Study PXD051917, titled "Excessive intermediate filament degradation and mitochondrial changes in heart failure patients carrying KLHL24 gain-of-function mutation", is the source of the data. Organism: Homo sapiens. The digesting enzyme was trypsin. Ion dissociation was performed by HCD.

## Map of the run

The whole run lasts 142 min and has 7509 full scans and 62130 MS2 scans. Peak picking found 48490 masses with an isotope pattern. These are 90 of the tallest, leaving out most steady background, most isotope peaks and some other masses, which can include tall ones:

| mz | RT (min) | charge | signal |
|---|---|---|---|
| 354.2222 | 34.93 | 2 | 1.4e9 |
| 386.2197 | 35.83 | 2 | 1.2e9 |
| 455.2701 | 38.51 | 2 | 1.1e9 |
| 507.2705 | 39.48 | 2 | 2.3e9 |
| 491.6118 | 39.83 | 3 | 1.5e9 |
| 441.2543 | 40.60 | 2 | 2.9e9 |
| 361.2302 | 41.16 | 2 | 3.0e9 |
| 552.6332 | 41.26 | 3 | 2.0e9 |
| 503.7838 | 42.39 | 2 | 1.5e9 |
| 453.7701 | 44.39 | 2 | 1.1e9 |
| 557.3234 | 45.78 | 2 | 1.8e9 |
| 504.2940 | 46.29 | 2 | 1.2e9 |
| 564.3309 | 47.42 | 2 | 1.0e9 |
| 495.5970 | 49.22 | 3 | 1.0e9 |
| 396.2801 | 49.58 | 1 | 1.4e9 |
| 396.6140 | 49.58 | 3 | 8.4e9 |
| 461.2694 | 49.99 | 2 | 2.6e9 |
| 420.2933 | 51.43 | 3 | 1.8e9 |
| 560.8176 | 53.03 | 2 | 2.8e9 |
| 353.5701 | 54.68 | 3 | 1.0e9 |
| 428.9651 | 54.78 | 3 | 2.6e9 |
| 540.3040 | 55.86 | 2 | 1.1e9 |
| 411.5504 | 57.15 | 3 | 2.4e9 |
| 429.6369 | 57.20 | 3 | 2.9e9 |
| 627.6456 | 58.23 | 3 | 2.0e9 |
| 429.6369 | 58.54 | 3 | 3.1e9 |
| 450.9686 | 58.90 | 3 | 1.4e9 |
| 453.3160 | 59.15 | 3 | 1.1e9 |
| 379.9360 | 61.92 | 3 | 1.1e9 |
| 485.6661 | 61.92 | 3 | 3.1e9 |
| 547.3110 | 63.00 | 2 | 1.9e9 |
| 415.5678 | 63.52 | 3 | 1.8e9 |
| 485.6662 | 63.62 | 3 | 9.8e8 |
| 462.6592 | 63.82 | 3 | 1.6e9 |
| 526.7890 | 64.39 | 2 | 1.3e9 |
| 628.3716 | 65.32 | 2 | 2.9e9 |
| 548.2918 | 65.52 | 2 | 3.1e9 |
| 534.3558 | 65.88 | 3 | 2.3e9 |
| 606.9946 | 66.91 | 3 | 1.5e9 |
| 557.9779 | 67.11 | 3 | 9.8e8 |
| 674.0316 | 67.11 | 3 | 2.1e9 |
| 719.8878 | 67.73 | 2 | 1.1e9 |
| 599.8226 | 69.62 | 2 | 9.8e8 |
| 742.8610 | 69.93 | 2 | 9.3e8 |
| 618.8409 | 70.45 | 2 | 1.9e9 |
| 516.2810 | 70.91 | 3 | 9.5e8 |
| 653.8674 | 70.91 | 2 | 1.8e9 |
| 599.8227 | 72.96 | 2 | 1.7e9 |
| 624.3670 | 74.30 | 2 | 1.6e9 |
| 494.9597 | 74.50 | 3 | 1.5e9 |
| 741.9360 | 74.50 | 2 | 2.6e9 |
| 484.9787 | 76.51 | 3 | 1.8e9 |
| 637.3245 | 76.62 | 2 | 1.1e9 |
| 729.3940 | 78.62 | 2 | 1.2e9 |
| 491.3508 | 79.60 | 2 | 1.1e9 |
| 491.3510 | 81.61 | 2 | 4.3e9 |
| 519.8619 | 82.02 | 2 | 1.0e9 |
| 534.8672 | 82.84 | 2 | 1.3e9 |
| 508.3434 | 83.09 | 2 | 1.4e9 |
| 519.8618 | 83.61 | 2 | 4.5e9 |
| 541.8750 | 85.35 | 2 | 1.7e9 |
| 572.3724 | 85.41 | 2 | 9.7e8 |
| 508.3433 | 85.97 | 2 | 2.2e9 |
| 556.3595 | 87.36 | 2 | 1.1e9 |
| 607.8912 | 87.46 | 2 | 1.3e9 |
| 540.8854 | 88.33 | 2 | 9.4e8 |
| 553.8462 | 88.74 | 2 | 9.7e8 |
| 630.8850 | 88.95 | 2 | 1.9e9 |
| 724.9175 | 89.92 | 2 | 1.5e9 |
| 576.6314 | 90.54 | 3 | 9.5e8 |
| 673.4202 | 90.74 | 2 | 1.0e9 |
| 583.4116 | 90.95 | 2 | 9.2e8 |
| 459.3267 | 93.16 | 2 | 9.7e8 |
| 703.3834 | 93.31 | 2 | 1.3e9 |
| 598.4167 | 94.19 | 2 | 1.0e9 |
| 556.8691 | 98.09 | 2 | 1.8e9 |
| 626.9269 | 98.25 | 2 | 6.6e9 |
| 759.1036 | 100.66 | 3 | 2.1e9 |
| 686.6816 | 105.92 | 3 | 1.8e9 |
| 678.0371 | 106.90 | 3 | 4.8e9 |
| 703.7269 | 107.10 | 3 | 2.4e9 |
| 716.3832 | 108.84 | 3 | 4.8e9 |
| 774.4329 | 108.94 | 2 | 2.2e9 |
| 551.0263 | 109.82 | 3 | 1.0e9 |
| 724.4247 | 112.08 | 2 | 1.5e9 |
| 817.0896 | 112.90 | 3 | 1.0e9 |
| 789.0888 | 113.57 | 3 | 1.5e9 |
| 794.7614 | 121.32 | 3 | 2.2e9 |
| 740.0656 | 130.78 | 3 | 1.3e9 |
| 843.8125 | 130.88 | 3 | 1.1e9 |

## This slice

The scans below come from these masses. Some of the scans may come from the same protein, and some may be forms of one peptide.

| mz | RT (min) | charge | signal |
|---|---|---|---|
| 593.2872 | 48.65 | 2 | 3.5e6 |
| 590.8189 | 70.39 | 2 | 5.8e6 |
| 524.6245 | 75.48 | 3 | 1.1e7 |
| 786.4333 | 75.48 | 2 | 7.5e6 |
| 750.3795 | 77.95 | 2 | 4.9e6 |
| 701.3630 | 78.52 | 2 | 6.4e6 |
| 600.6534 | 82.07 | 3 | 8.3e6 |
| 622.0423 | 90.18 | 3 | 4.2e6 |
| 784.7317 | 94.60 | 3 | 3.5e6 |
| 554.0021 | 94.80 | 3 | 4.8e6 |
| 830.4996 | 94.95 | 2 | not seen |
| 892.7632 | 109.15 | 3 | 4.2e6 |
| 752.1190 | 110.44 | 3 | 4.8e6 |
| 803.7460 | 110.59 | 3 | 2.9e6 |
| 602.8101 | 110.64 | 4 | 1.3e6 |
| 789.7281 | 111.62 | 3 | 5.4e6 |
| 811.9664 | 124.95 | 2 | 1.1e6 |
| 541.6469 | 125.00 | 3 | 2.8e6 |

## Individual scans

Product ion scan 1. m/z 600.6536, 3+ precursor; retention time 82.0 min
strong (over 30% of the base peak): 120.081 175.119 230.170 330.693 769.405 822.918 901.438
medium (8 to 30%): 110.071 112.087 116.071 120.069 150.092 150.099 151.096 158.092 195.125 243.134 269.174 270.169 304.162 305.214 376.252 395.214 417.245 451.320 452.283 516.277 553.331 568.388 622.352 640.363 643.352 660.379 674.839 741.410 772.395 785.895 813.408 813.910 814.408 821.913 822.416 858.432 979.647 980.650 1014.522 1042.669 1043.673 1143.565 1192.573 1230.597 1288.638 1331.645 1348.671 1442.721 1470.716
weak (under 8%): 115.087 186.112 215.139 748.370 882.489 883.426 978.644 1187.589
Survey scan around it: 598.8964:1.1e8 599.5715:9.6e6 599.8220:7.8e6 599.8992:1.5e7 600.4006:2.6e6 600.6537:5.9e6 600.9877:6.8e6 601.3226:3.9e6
Possible identities:
1. [TMTpro]-FTSELEESRLER (0.99)
Annotated peaks: imm(R-NH3) 112.087, imm(F) 120.081, y_1-NH3 158.092, y_1 175.119, int(EL-CO) 215.139, int(EL) 243.134, y_2 304.162, whole tag 305.214, y_5^2+ 330.693, y_6^2+ 395.214, y_3 417.245, b_1 452.283, y_8^2+ 516.277, b_2 553.331, b_3-H2O 622.352, b_3 640.363, y_5-NH3 643.352, y_5 660.379, y_11^2+ 674.839, a_4 741.410, b_4 769.405, y_6-NH3 772.395, b_5 882.489, y_7-NH3 901.438, y_8-NH3 1014.522, y_9-NH3 1143.565, y_10-NH3 1230.597, y_11-NH3 1331.645, y_11 1348.671

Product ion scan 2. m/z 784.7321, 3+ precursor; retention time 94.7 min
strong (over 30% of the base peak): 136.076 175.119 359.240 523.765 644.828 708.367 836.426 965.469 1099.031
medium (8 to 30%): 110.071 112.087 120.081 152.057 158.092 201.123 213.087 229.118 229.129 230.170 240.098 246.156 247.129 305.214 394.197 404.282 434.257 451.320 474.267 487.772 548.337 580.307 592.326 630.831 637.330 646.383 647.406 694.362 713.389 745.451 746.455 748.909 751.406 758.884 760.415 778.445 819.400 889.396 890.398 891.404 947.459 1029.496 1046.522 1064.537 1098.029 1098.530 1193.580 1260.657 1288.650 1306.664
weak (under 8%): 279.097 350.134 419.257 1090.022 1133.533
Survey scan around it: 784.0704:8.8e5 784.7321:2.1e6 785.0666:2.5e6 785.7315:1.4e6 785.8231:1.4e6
Possible identities:
1. [TMTpro]-RGYSYDLEVEQAYDLAR (0.99)
Annotated peaks: imm(R-NH3) 112.087, imm(Y) 136.076, y_1-NH3 158.092, y_1 175.119, int(DL-CO) 201.123, int(DL) 229.118, y_2-NH3 229.129, y_2 246.156, int(YD) 279.097, whole tag 305.214, int(AYD) 350.134, y_3 359.240, y_4 474.267, b_6^2+ 523.765, b_7^2+ 580.307, y_5 637.330, b_8^2+ 644.828, b_9^2+ 694.362, y_6 708.367, b_4-NH3 751.406, b_10^2+ 758.884, y_7-NH3 819.400, y_7 836.426, y_8-H2O 947.459, y_8 965.469, b_6-NH3 1029.496, b_6 1046.522, y_9 1064.537, y_10 1193.580, a_8 1260.657, b_8 1288.650, y_11 1306.664

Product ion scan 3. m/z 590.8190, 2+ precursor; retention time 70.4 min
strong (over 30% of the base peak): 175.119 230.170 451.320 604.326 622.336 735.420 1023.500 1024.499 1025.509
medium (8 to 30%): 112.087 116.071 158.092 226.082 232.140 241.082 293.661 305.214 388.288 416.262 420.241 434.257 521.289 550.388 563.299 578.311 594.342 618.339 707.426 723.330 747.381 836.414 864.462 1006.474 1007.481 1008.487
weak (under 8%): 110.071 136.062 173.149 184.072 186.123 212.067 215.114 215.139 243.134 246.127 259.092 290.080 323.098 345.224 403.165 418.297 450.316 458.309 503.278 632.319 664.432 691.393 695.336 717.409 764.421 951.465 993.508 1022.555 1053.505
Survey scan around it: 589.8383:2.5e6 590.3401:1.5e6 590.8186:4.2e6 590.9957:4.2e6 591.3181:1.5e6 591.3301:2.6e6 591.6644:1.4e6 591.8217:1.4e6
Possible identities:
1. [TMTpro]-EEC[Carbamidomethyl]LLGR (0.99)
Annotated peaks: imm(R-NH3) 112.087, y_1-NH3 158.092, y_1 175.119, y_2-NH3 215.114, y_2 232.140, whole tag 305.214, y_3 345.224, b_1 434.257, y_4 458.309, b_2 563.299, y_5 618.339, a_3 695.336, b_3 723.330, y_6 747.381, b_4 836.414

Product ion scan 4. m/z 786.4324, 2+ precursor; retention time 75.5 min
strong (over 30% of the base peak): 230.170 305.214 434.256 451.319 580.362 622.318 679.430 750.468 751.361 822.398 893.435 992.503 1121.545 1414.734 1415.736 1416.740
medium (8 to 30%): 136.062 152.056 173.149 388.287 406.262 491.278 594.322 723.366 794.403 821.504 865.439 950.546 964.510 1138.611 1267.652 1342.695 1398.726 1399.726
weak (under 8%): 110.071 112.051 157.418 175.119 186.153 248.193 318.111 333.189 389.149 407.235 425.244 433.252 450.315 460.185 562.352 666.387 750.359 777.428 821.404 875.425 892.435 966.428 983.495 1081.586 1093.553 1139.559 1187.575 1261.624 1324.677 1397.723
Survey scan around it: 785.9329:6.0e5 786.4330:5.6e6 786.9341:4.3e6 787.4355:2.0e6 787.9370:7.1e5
Possible identities:
1. [TMTpro]-EGMEAAVEK[TMTpro] (0.99)
Annotated peaks: whole tag 305.214, int(GME) 318.111, int(GMEA) 389.149, a_1 406.262, b_1 434.256, y_1 451.319, b_2 491.278, y_2-H2O 562.352, y_2 580.362, a_3 594.322, b_3 622.318, y_3 679.430, a_4 723.366, y_4 750.468, b_4 751.361, p-H2O^2+ 777.428, a_5 794.403, y_5 821.504, b_5 822.398, a_6 865.439, b_6-H2O 875.425, b_6 893.435, y_6 950.546, a_7 964.510, b_7 992.503, y_7 1081.586, a_8 1093.553, b_8 1121.545, y_8 1138.611

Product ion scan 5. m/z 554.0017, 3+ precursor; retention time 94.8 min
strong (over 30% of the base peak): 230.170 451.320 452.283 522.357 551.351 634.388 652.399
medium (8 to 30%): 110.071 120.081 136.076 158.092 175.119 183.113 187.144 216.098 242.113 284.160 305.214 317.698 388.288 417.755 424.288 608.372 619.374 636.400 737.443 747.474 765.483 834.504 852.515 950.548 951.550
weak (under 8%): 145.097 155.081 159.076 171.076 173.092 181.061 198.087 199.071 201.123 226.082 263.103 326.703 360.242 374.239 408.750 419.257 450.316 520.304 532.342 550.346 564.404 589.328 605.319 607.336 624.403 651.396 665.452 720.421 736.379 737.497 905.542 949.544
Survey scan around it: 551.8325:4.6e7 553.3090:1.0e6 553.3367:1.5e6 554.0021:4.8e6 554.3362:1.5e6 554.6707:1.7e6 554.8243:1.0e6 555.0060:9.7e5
Possible identities:
1. [TMTpro]-FVTLSATNAK[TMTpro] (0.99)
Annotated peaks: imm(F) 120.081, int(AT-CO) 145.097, int(AT-H2O) 155.081, int(SA) 159.076, int(AT) 173.092, int(VT-H2O) 183.113, int(TN-H2O) 198.087, int(VT) 201.123, int(TN) 216.098, whole tag 305.214, a_1 424.288, y_1 451.320, b_1 452.283, y_2 522.357, b_2 551.351, y_3-NH3 619.374, a_3 624.403, b_3-H2O 634.388, y_3 636.400, b_3 652.399, y_4-NH3 720.421, y_4 737.443, b_4-H2O 747.474, b_4 765.483, b_5-H2O 834.504, b_5 852.515, b_6-H2O 905.542

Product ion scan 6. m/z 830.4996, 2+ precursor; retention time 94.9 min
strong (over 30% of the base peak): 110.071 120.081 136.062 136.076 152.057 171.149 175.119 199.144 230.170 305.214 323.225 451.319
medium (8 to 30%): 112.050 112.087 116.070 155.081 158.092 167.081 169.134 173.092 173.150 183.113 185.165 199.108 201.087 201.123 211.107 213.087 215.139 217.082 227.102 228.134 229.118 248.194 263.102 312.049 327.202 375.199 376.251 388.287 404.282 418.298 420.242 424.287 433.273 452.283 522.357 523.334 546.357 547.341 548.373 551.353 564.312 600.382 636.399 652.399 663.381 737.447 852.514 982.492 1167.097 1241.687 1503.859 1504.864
The same neutral mass as scan 5, at another charge and at about the same time. Shared peaks include scan 5's b_1, b_2, b_3, b_5, y_1, y_2, y_3 and y_4.
Possible identities:
1. [TMTpro]-FVTLSATNAK[TMTpro] (0.99)
Annotated peaks: imm(F) 120.081, whole tag 305.214, a_1 424.287, y_1 451.319, b_1 452.283, y_2 522.357, b_2 551.353, y_3 636.399, b_3 652.399, y_4 737.447, b_5 852.514

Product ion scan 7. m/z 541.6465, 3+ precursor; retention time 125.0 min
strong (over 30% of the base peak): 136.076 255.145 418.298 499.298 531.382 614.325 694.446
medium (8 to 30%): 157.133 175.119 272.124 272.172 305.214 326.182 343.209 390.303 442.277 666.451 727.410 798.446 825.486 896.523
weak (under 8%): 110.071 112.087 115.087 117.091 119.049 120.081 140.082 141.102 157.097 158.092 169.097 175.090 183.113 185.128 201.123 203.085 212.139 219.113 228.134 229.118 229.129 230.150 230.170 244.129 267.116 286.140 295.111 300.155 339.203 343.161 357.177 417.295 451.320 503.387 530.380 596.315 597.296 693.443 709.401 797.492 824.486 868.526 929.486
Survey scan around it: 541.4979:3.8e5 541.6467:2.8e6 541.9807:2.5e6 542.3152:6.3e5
Possible identities:
1. [TMTpro]-LLYMAIDGVAPR (0.99)
Annotated peaks: imm(R-NH3) 112.087, imm(Y) 136.076, int(AP-CO) 141.102, int(GV) 157.097, int(AI-CO) 157.133, y_1-NH3 158.092, int(AP) 169.097, int(MA-CO) 175.090, y_1 175.119, int(AI) 185.128, int(ID-CO) 201.123, int(MA) 203.085, int(GVA) 228.134, int(ID) 229.118, y_2-NH3 255.145, int(YM-CO) 267.116, int(DGV) 272.124, y_2 272.172, int(IDG) 286.140, int(YM) 295.111, int(AID) 300.155, whole tag 305.214, y_3-NH3 326.182, int(DGVA) 343.161, y_3 343.209, int(AIDG) 357.177, a_1 390.303, b_1 418.298, y_4 442.277, y_5 499.298, a_2 503.387, b_2 531.382, y_6-H2O 596.315, y_6-NH3 597.296, y_6 614.325, a_3 666.451, b_3 694.446, y_7-H2O 709.401, y_7 727.410, a_4 797.492, y_8 798.446, b_4 825.486, a_5 868.526, b_5 896.523, y_9 929.486

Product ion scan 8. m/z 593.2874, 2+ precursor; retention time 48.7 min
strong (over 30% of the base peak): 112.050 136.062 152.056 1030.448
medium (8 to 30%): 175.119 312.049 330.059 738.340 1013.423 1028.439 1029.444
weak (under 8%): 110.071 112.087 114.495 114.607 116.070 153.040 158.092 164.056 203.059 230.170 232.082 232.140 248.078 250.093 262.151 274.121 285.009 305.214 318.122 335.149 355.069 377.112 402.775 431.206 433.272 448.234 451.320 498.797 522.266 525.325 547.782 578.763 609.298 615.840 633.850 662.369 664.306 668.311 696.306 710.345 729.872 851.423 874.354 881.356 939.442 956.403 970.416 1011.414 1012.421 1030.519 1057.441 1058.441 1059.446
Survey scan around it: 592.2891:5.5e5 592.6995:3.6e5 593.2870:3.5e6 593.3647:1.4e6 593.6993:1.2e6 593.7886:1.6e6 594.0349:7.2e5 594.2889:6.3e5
Possible identities:
1. [TMTpro]-GC[Carbamidomethyl]SELC[Carbamidomethyl]R (0.90)
Annotated peaks: imm(R-NH3) 112.087, y_1-NH3 158.092, y_1 175.119, whole tag 305.214, y_2-NH3 318.122, y_2 335.149, y_3-NH3 431.206, y_3 448.234, b_2 522.266, b_3 609.298, y_5 664.306, a_4 710.345, b_4 738.340, b_5 851.423

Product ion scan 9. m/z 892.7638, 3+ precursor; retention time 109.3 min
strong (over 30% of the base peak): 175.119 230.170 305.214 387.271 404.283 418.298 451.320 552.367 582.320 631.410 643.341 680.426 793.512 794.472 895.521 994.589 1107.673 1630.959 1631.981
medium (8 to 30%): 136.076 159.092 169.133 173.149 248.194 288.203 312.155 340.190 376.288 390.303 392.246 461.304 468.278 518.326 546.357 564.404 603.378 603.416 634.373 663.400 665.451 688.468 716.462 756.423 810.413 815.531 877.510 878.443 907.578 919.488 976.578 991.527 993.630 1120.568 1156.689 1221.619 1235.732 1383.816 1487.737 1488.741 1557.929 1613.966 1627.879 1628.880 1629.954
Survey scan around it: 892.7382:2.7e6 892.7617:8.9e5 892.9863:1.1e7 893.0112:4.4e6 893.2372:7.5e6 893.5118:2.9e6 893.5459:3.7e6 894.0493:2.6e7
Possible identities:
1. [TMTpro]-YNPMYSEPVDQEYLPEELR (0.90)
Annotated peaks: imm(Y) 136.076, y_1 175.119, y_2 288.203, whole tag 305.214, b_1 468.278, b_2 582.320, y_5 643.341, y_6 756.423, b_4 810.413, y_7 919.488, y_12 1487.737, y_12 isotope 1488.741
Probable co-eluting peptide: [TMTpro]-SLEEDLETLK[TMTpro]/2 at m/z 893.01, with y_1 451.320, y_2 564.404, b_3 634.373, y_3 665.451, b_5 878.443, y_5 907.578, b_6 991.527, b_7 1120.568, b_8 1221.619

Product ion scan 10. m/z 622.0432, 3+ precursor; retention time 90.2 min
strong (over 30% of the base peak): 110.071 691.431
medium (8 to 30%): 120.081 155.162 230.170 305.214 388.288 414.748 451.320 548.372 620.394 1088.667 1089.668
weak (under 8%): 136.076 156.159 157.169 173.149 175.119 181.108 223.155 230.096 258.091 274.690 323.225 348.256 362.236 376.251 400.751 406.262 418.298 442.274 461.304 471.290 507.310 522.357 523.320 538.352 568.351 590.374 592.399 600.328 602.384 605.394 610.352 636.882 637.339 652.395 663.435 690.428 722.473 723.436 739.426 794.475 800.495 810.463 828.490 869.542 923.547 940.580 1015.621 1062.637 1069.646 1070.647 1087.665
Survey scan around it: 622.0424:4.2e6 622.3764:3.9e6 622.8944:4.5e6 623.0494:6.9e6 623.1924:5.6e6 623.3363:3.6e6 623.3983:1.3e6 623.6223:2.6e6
Possible identities:
1. [TMTpro]-TTLAHIIASNSK[TMTpro] (0.99)
Annotated peaks: imm(H) 110.071, whole tag 305.214, b_1 406.262, b_5^2+ 414.748, y_1 451.320, b_6^2+ 471.290, b_2 507.310, y_2 538.352, a_3 592.399, b_3-H2O 602.384, b_3 620.394, y_3 652.395, a_4 663.435, b_4 691.431, y_4 739.426, a_5 800.495, y_5 810.463, b_5 828.490, y_6 923.547

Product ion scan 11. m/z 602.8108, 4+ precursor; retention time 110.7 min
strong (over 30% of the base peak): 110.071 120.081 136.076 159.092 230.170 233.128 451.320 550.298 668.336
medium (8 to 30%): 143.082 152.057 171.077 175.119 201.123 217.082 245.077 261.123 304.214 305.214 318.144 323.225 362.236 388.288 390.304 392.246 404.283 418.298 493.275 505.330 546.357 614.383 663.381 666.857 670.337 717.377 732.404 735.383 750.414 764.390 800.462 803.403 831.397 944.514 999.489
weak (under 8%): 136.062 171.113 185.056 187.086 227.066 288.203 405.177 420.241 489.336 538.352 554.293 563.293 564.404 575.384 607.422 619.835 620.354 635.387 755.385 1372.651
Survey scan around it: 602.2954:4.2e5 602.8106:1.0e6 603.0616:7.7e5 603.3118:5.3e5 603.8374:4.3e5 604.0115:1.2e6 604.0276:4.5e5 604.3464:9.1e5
Possible identities:
1. [TMTpro]-GMGLSMGTMIC[Carbamidomethyl]GWDK[TMTpro]R (0.99)
Annotated peaks: imm(W) 159.092, y_1 175.119, y_2^2+ 304.214, whole tag 305.214, b_1 362.236, b_2 493.275, b_3 550.298, y_6-H2O^2+ 554.293, y_6^2+ 563.293, y_2 607.422, y_7^2+ 619.835, a_4 635.387, b_4 663.381, b_5-H2O 732.404, b_5 750.414, y_10-H2O^2+ 755.385, y_10^2+ 764.390

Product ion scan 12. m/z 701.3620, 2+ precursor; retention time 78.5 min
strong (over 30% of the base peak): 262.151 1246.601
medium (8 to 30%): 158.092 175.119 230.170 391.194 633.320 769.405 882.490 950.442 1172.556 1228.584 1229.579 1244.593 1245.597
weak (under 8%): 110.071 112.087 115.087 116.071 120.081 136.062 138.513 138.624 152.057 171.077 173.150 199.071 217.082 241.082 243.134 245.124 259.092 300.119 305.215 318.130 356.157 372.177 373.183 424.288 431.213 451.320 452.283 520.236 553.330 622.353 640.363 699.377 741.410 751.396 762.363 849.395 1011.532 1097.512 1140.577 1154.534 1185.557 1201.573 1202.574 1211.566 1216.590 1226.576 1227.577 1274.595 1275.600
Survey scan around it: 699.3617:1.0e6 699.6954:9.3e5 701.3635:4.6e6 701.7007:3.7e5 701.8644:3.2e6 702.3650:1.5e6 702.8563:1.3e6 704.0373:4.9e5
Against scan 1, this peptide measures about 398.23 Da lighter. Shared peaks include scan 1's b_1, b_2, b_3, b_4, b_5 and y_1. Shifted by that mass: scan 1's y_5 to 262.151 (y_2 here), y_11 to 950.442 (y_8 here).
Possible identities:
1. [TMTpro]-FTSELEESR (0.99)
Annotated peaks: imm(R-NH3) 112.087, imm(F) 120.081, y_1-NH3 158.092, y_1 175.119, y_2-NH3 245.124, y_2 262.151, int(TSE-H2O) 300.119, whole tag 305.215, int(TSE) 318.130, int(ELE) 372.177, y_3-H2O 373.183, y_3 391.194, a_1 424.288, int(TSEL) 431.213, b_1 452.283, y_4 520.236, b_2 553.330, b_3-H2O 622.353, y_5 633.320, b_3 640.363, a_4 741.410, b_4-H2O 751.396, y_6 762.363, b_4 769.405, y_7 849.395, b_5 882.490, y_8 950.442, b_6 1011.532, b_7 1140.577

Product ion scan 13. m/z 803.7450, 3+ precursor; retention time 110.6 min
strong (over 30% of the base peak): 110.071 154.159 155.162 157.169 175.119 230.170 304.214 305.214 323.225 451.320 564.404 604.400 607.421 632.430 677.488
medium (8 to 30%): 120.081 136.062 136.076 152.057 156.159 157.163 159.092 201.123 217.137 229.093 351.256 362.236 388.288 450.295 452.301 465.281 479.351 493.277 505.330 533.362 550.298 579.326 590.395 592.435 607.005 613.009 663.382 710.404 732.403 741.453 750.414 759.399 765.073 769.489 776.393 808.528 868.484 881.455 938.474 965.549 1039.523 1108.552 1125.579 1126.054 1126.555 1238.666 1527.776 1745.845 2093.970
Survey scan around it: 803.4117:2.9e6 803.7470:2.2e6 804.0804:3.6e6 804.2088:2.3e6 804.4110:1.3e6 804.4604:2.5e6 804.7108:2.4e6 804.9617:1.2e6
Possible identities:
1. [TMTpro]-GMGLSMGTMIC[Carbamidomethyl]GWDK[TMTpro]R with an M+1 precursor (0.99)
Annotated peaks: imm(W) 159.092, y_1 175.119, y_2^2+ 304.214, whole tag 305.214, b_1 362.236, a_2 465.281, b_2 493.277, b_3 550.298, y_2-NH3 590.395, y_2 607.421, b_4 663.382, b_5-H2O 732.403, b_5 750.414, b_6 881.455, b_7 938.474, y_5 965.549, b_8 1039.523, y_6-NH3 1108.552, y_6 1125.579, y_7 1238.666, y_10 1527.776, y_12 1745.845

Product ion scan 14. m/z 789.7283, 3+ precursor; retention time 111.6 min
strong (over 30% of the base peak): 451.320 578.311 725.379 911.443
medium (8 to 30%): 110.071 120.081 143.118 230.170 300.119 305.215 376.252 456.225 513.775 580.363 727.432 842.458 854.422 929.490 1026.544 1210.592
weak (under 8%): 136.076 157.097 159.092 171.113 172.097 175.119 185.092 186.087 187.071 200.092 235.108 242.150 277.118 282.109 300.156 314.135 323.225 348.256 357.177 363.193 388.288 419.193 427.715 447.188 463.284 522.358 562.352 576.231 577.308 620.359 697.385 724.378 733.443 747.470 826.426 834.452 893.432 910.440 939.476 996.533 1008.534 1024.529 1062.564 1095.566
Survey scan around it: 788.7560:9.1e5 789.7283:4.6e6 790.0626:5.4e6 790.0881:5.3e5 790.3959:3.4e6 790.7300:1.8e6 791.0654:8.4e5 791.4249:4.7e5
Possible identities:
1. [TMTpro]-ASDFEGIADMPSDFEK[TMTpro] (0.99)
Annotated peaks: imm(F) 120.081, int(GI-CO) 143.118, int(PS-CO) 157.097, int(GI) 171.113, int(PS) 185.092, int(EG) 187.071, int(GIA) 242.150, int(FE) 277.118, int(PSD-H2O) 282.109, int(PSD) 300.119, int(EGI) 300.156, whole tag 305.215, a_1 348.256, int(GIAD) 357.177, b_1 376.252, int(PSDF) 447.188, y_1 451.320, b_2 463.284, y_6^2+ 513.775, y_2-H2O 562.352, int(PSDFE) 576.231, b_3 578.311, y_2 580.363, a_4 697.385, b_4 725.379, y_3 727.432, a_5 826.426, y_4 842.458, b_5 854.422, b_6-H2O 893.432, b_6 911.443, y_5 929.490, a_7 996.533, y_6-H2O 1008.534, b_7 1024.529, y_6 1026.544, b_8 1095.566, b_9 1210.592

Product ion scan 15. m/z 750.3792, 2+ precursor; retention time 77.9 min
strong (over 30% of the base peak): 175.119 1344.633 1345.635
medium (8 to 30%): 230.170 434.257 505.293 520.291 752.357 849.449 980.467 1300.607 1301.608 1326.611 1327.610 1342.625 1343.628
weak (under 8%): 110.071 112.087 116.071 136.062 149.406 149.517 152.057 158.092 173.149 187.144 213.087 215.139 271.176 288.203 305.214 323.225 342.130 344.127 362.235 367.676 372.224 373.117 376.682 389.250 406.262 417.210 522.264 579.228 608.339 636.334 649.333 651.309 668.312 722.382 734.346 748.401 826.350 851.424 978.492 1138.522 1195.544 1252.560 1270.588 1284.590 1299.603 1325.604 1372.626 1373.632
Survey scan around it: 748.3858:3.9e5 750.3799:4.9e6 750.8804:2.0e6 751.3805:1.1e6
Possible identities:
1. [TMTpro]-GC[Carbamidomethyl]ETVEMTLR (0.99)
Annotated peaks: imm(R-NH3) 112.087, y_1-NH3 158.092, y_1 175.119, y_2-NH3 271.176, y_2 288.203, whole tag 305.214, b_1 362.235, y_3-NH3 372.224, y_3 389.250, y_4 520.291, b_2 522.264, y_5 649.333, b_3 651.309, b_4-H2O 734.346, y_6 748.401, b_4 752.357, y_7 849.449, b_5 851.424, y_8 978.492, b_6 980.467, y_9 1138.522

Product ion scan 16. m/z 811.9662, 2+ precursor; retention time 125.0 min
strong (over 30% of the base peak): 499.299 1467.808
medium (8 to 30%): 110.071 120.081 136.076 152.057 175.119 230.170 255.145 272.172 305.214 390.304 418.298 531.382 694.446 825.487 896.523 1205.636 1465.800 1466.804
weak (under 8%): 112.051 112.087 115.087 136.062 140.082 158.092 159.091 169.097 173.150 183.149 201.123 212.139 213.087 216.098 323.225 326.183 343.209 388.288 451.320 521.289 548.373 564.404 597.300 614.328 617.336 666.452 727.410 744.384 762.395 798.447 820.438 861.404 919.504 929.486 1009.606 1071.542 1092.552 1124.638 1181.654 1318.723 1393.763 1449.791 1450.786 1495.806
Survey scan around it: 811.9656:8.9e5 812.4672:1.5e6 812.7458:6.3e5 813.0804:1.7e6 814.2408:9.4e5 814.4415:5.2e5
Same neutral mass as scan 7, in a different charge state and at about the same time. The peaks in common include that scan's y_1, y_2, y_3, y_5, y_6, y_7, y_8 and y_9.
Possible identities:
1. [TMTpro]-LLYMAIDGVAPR (0.99)
Annotated peaks: imm(R-NH3) 112.087, imm(Y) 136.076, y_1-NH3 158.092, int(AP) 169.097, y_1 175.119, y_2-NH3 255.145, y_2 272.172, whole tag 305.214, y_3-NH3 326.183, y_3 343.209, a_1 390.304, b_1 418.298, y_5 499.299, b_2 531.382, y_6-NH3 597.300, y_6 614.328, a_3 666.452, b_3 694.446, y_7 727.410, y_8 798.447, b_4 825.487, b_5 896.523, y_9 929.486, b_6 1009.606, y_10 1092.552, b_7 1124.638, b_8 1181.654, y_11 1205.636
Probable co-eluting peptide: [TMTpro]-TDPGSIFDLDPLEDNIQSR/3 at m/z 812.75, with b_2 521.289, y_5 617.336, b_5 762.395, y_7 861.404, y_9 1071.542

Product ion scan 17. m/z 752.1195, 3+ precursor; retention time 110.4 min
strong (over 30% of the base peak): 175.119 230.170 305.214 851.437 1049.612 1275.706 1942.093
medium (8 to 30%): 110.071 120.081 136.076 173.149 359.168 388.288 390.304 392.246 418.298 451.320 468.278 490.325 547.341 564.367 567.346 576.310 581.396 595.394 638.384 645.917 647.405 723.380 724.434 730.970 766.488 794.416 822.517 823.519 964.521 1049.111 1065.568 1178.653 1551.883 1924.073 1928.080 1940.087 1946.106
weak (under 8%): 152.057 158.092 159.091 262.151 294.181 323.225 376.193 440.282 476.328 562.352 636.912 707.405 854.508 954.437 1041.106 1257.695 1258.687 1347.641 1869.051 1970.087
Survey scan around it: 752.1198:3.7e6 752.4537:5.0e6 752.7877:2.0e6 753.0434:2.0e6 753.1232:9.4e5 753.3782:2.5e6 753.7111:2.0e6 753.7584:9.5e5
Possible identities:
1. [TMTpro]-LEK[TMTpro]PLTIGAFSLNSR (0.99)
Annotated peaks: imm(F) 120.081, y_1-NH3 158.092, y_1 175.119, y_2 262.151, whole tag 305.214, y_3-NH3 359.168, y_3 376.193, a_1 390.304, b_1 418.298, b_3^2+ 490.325, b_2 547.341, int(EK[TMTpro]) 562.352, y_5 576.310, b_5^2+ 595.394, b_6-H2O^2+ 636.912, b_6^2+ 645.917, y_6 723.380, b_8^2+ 730.970, b_9^2+ 766.488, y_7 794.416, y_8 851.437, y_13^2+ 854.508, y_9 964.521, y_10 1065.568, y_11 1178.653, y_12-H2O 1257.695, y_12-NH3 1258.687, y_12 1275.706

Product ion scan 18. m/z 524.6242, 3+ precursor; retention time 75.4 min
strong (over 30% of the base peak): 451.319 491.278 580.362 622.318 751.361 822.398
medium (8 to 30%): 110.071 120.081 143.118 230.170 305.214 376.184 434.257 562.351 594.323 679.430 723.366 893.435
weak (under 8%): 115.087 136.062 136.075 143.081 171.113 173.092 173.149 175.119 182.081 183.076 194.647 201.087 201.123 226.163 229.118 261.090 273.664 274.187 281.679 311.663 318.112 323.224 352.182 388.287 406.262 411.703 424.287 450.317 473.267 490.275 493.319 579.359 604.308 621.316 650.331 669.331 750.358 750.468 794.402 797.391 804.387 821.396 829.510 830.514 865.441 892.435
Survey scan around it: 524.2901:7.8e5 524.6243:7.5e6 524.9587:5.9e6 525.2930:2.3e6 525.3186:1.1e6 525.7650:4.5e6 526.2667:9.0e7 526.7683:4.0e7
The same neutral mass as scan 4, in a different charge state and at about the same time. Recurring here: scan 4's b_3, b_4, b_5, b_6, y_1, y_2, y_3 and y_4.
Possible identities:
1. [TMTpro]-EGMEAAVEK[TMTpro] (0.99)
Annotated peaks: int(AA-CO) 115.087, int(AA) 143.081, int(AV-CO) 143.118, int(AV) 171.113, int(EA-CO) 173.092, int(EA-H2O) 183.076, int(EA) 201.087, int(VE-CO) 201.123, y_1^2+ 226.163, int(VE) 229.118, int(ME) 261.090, y_2-H2O^2+ 281.679, whole tag 305.214, int(GME) 318.112, a_1 406.262, b_1 434.257, y_1 451.319, b_2-H2O 473.267, b_2 491.278, y_2-H2O 562.351, y_2 580.362, a_3 594.323, b_3-H2O 604.308, b_3 622.318, y_3 679.430, a_4 723.366, y_4 750.468, b_4 751.361, a_5 794.402, b_5-H2O 804.387, b_5 822.398, a_6 865.441, b_6 893.435

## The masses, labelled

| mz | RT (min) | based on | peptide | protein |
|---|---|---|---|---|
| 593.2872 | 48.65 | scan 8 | [TMTpro]-GC[Carbamidomethyl]SELC[Carbamidomethyl]R | SIPA1L2 |
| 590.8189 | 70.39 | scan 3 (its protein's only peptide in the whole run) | [TMTpro]-EEC[Carbamidomethyl]LLGR | TSPAN18 (rests on one peptide) |
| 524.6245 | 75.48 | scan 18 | [TMTpro]-EGMEAAVEK[TMTpro] | XRN2 |
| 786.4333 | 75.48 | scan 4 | [TMTpro]-EGMEAAVEK[TMTpro] | XRN2 |
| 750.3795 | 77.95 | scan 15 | [TMTpro]-GC[Carbamidomethyl]ETVEMTLR | SIPA1L2 |
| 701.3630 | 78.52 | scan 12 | [TMTpro]-FTSELEESR | SIPA1L2 |
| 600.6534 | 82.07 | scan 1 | [TMTpro]-FTSELEESRLER | SIPA1L2 |
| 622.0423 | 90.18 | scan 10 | [TMTpro]-TTLAHIIASNSK[TMTpro] | WRNIP1 |
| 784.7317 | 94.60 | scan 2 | [TMTpro]-RGYSYDLEVEQAYDLAR | PSMB5 |
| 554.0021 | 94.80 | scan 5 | [TMTpro]-FVTLSATNAK[TMTpro] | WRNIP1 |
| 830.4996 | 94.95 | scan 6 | [TMTpro]-FVTLSATNAK[TMTpro] | WRNIP1 |
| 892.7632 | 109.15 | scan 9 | [TMTpro]-YNPMYSEPVDQEYLPEELR | WRNIP1 |
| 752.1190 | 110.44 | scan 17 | [TMTpro]-LEK[TMTpro]PLTIGAFSLNSR | CPNE5 |
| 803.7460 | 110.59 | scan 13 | [TMTpro]-GMGLSMGTMIC[Carbamidomethyl]GWDK[TMTpro]R with an M+1 precursor | PSMB5 |
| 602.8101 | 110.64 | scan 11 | [TMTpro]-GMGLSMGTMIC[Carbamidomethyl]GWDK[TMTpro]R | PSMB5 |
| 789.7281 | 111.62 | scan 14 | [TMTpro]-ASDFEGIADMPSDFEK[TMTpro] | XRN2 |
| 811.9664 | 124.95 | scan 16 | [TMTpro]-LLYMAIDGVAPR | XRN2 |
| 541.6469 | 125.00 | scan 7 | [TMTpro]-LLYMAIDGVAPR | XRN2 |

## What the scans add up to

- Scans 1, 8, 12 and 15: 4 peptides of Signal-induced proliferation-associated 1-like protein 2 (SIPA1L2, Q9P2F8). These scans cover residues 307-318, 945-954 and 1033-1039 of its 1722 residues.
- Scans 2, 11 and 13: 2 peptides of Proteasome subunit beta type-5 (PSMB5, P28074). These scans cover residues 151-166 and 200-216 of its 263 residues.
- Scans 4, 7, 14, 16 and 18: 3 peptides of 5'-3' exoribonuclease 2 (XRN2, Q9H0D6). These scans cover residues 97-108, 124-132 and 572-587 of its 950 residues.
- Scans 5, 6, 9 and 10: 3 peptides of ATPase WRNIP1 (WRNIP1, Q96S55). These scans cover residues 275-286, 292-301 and 637-655 of its 665 residues.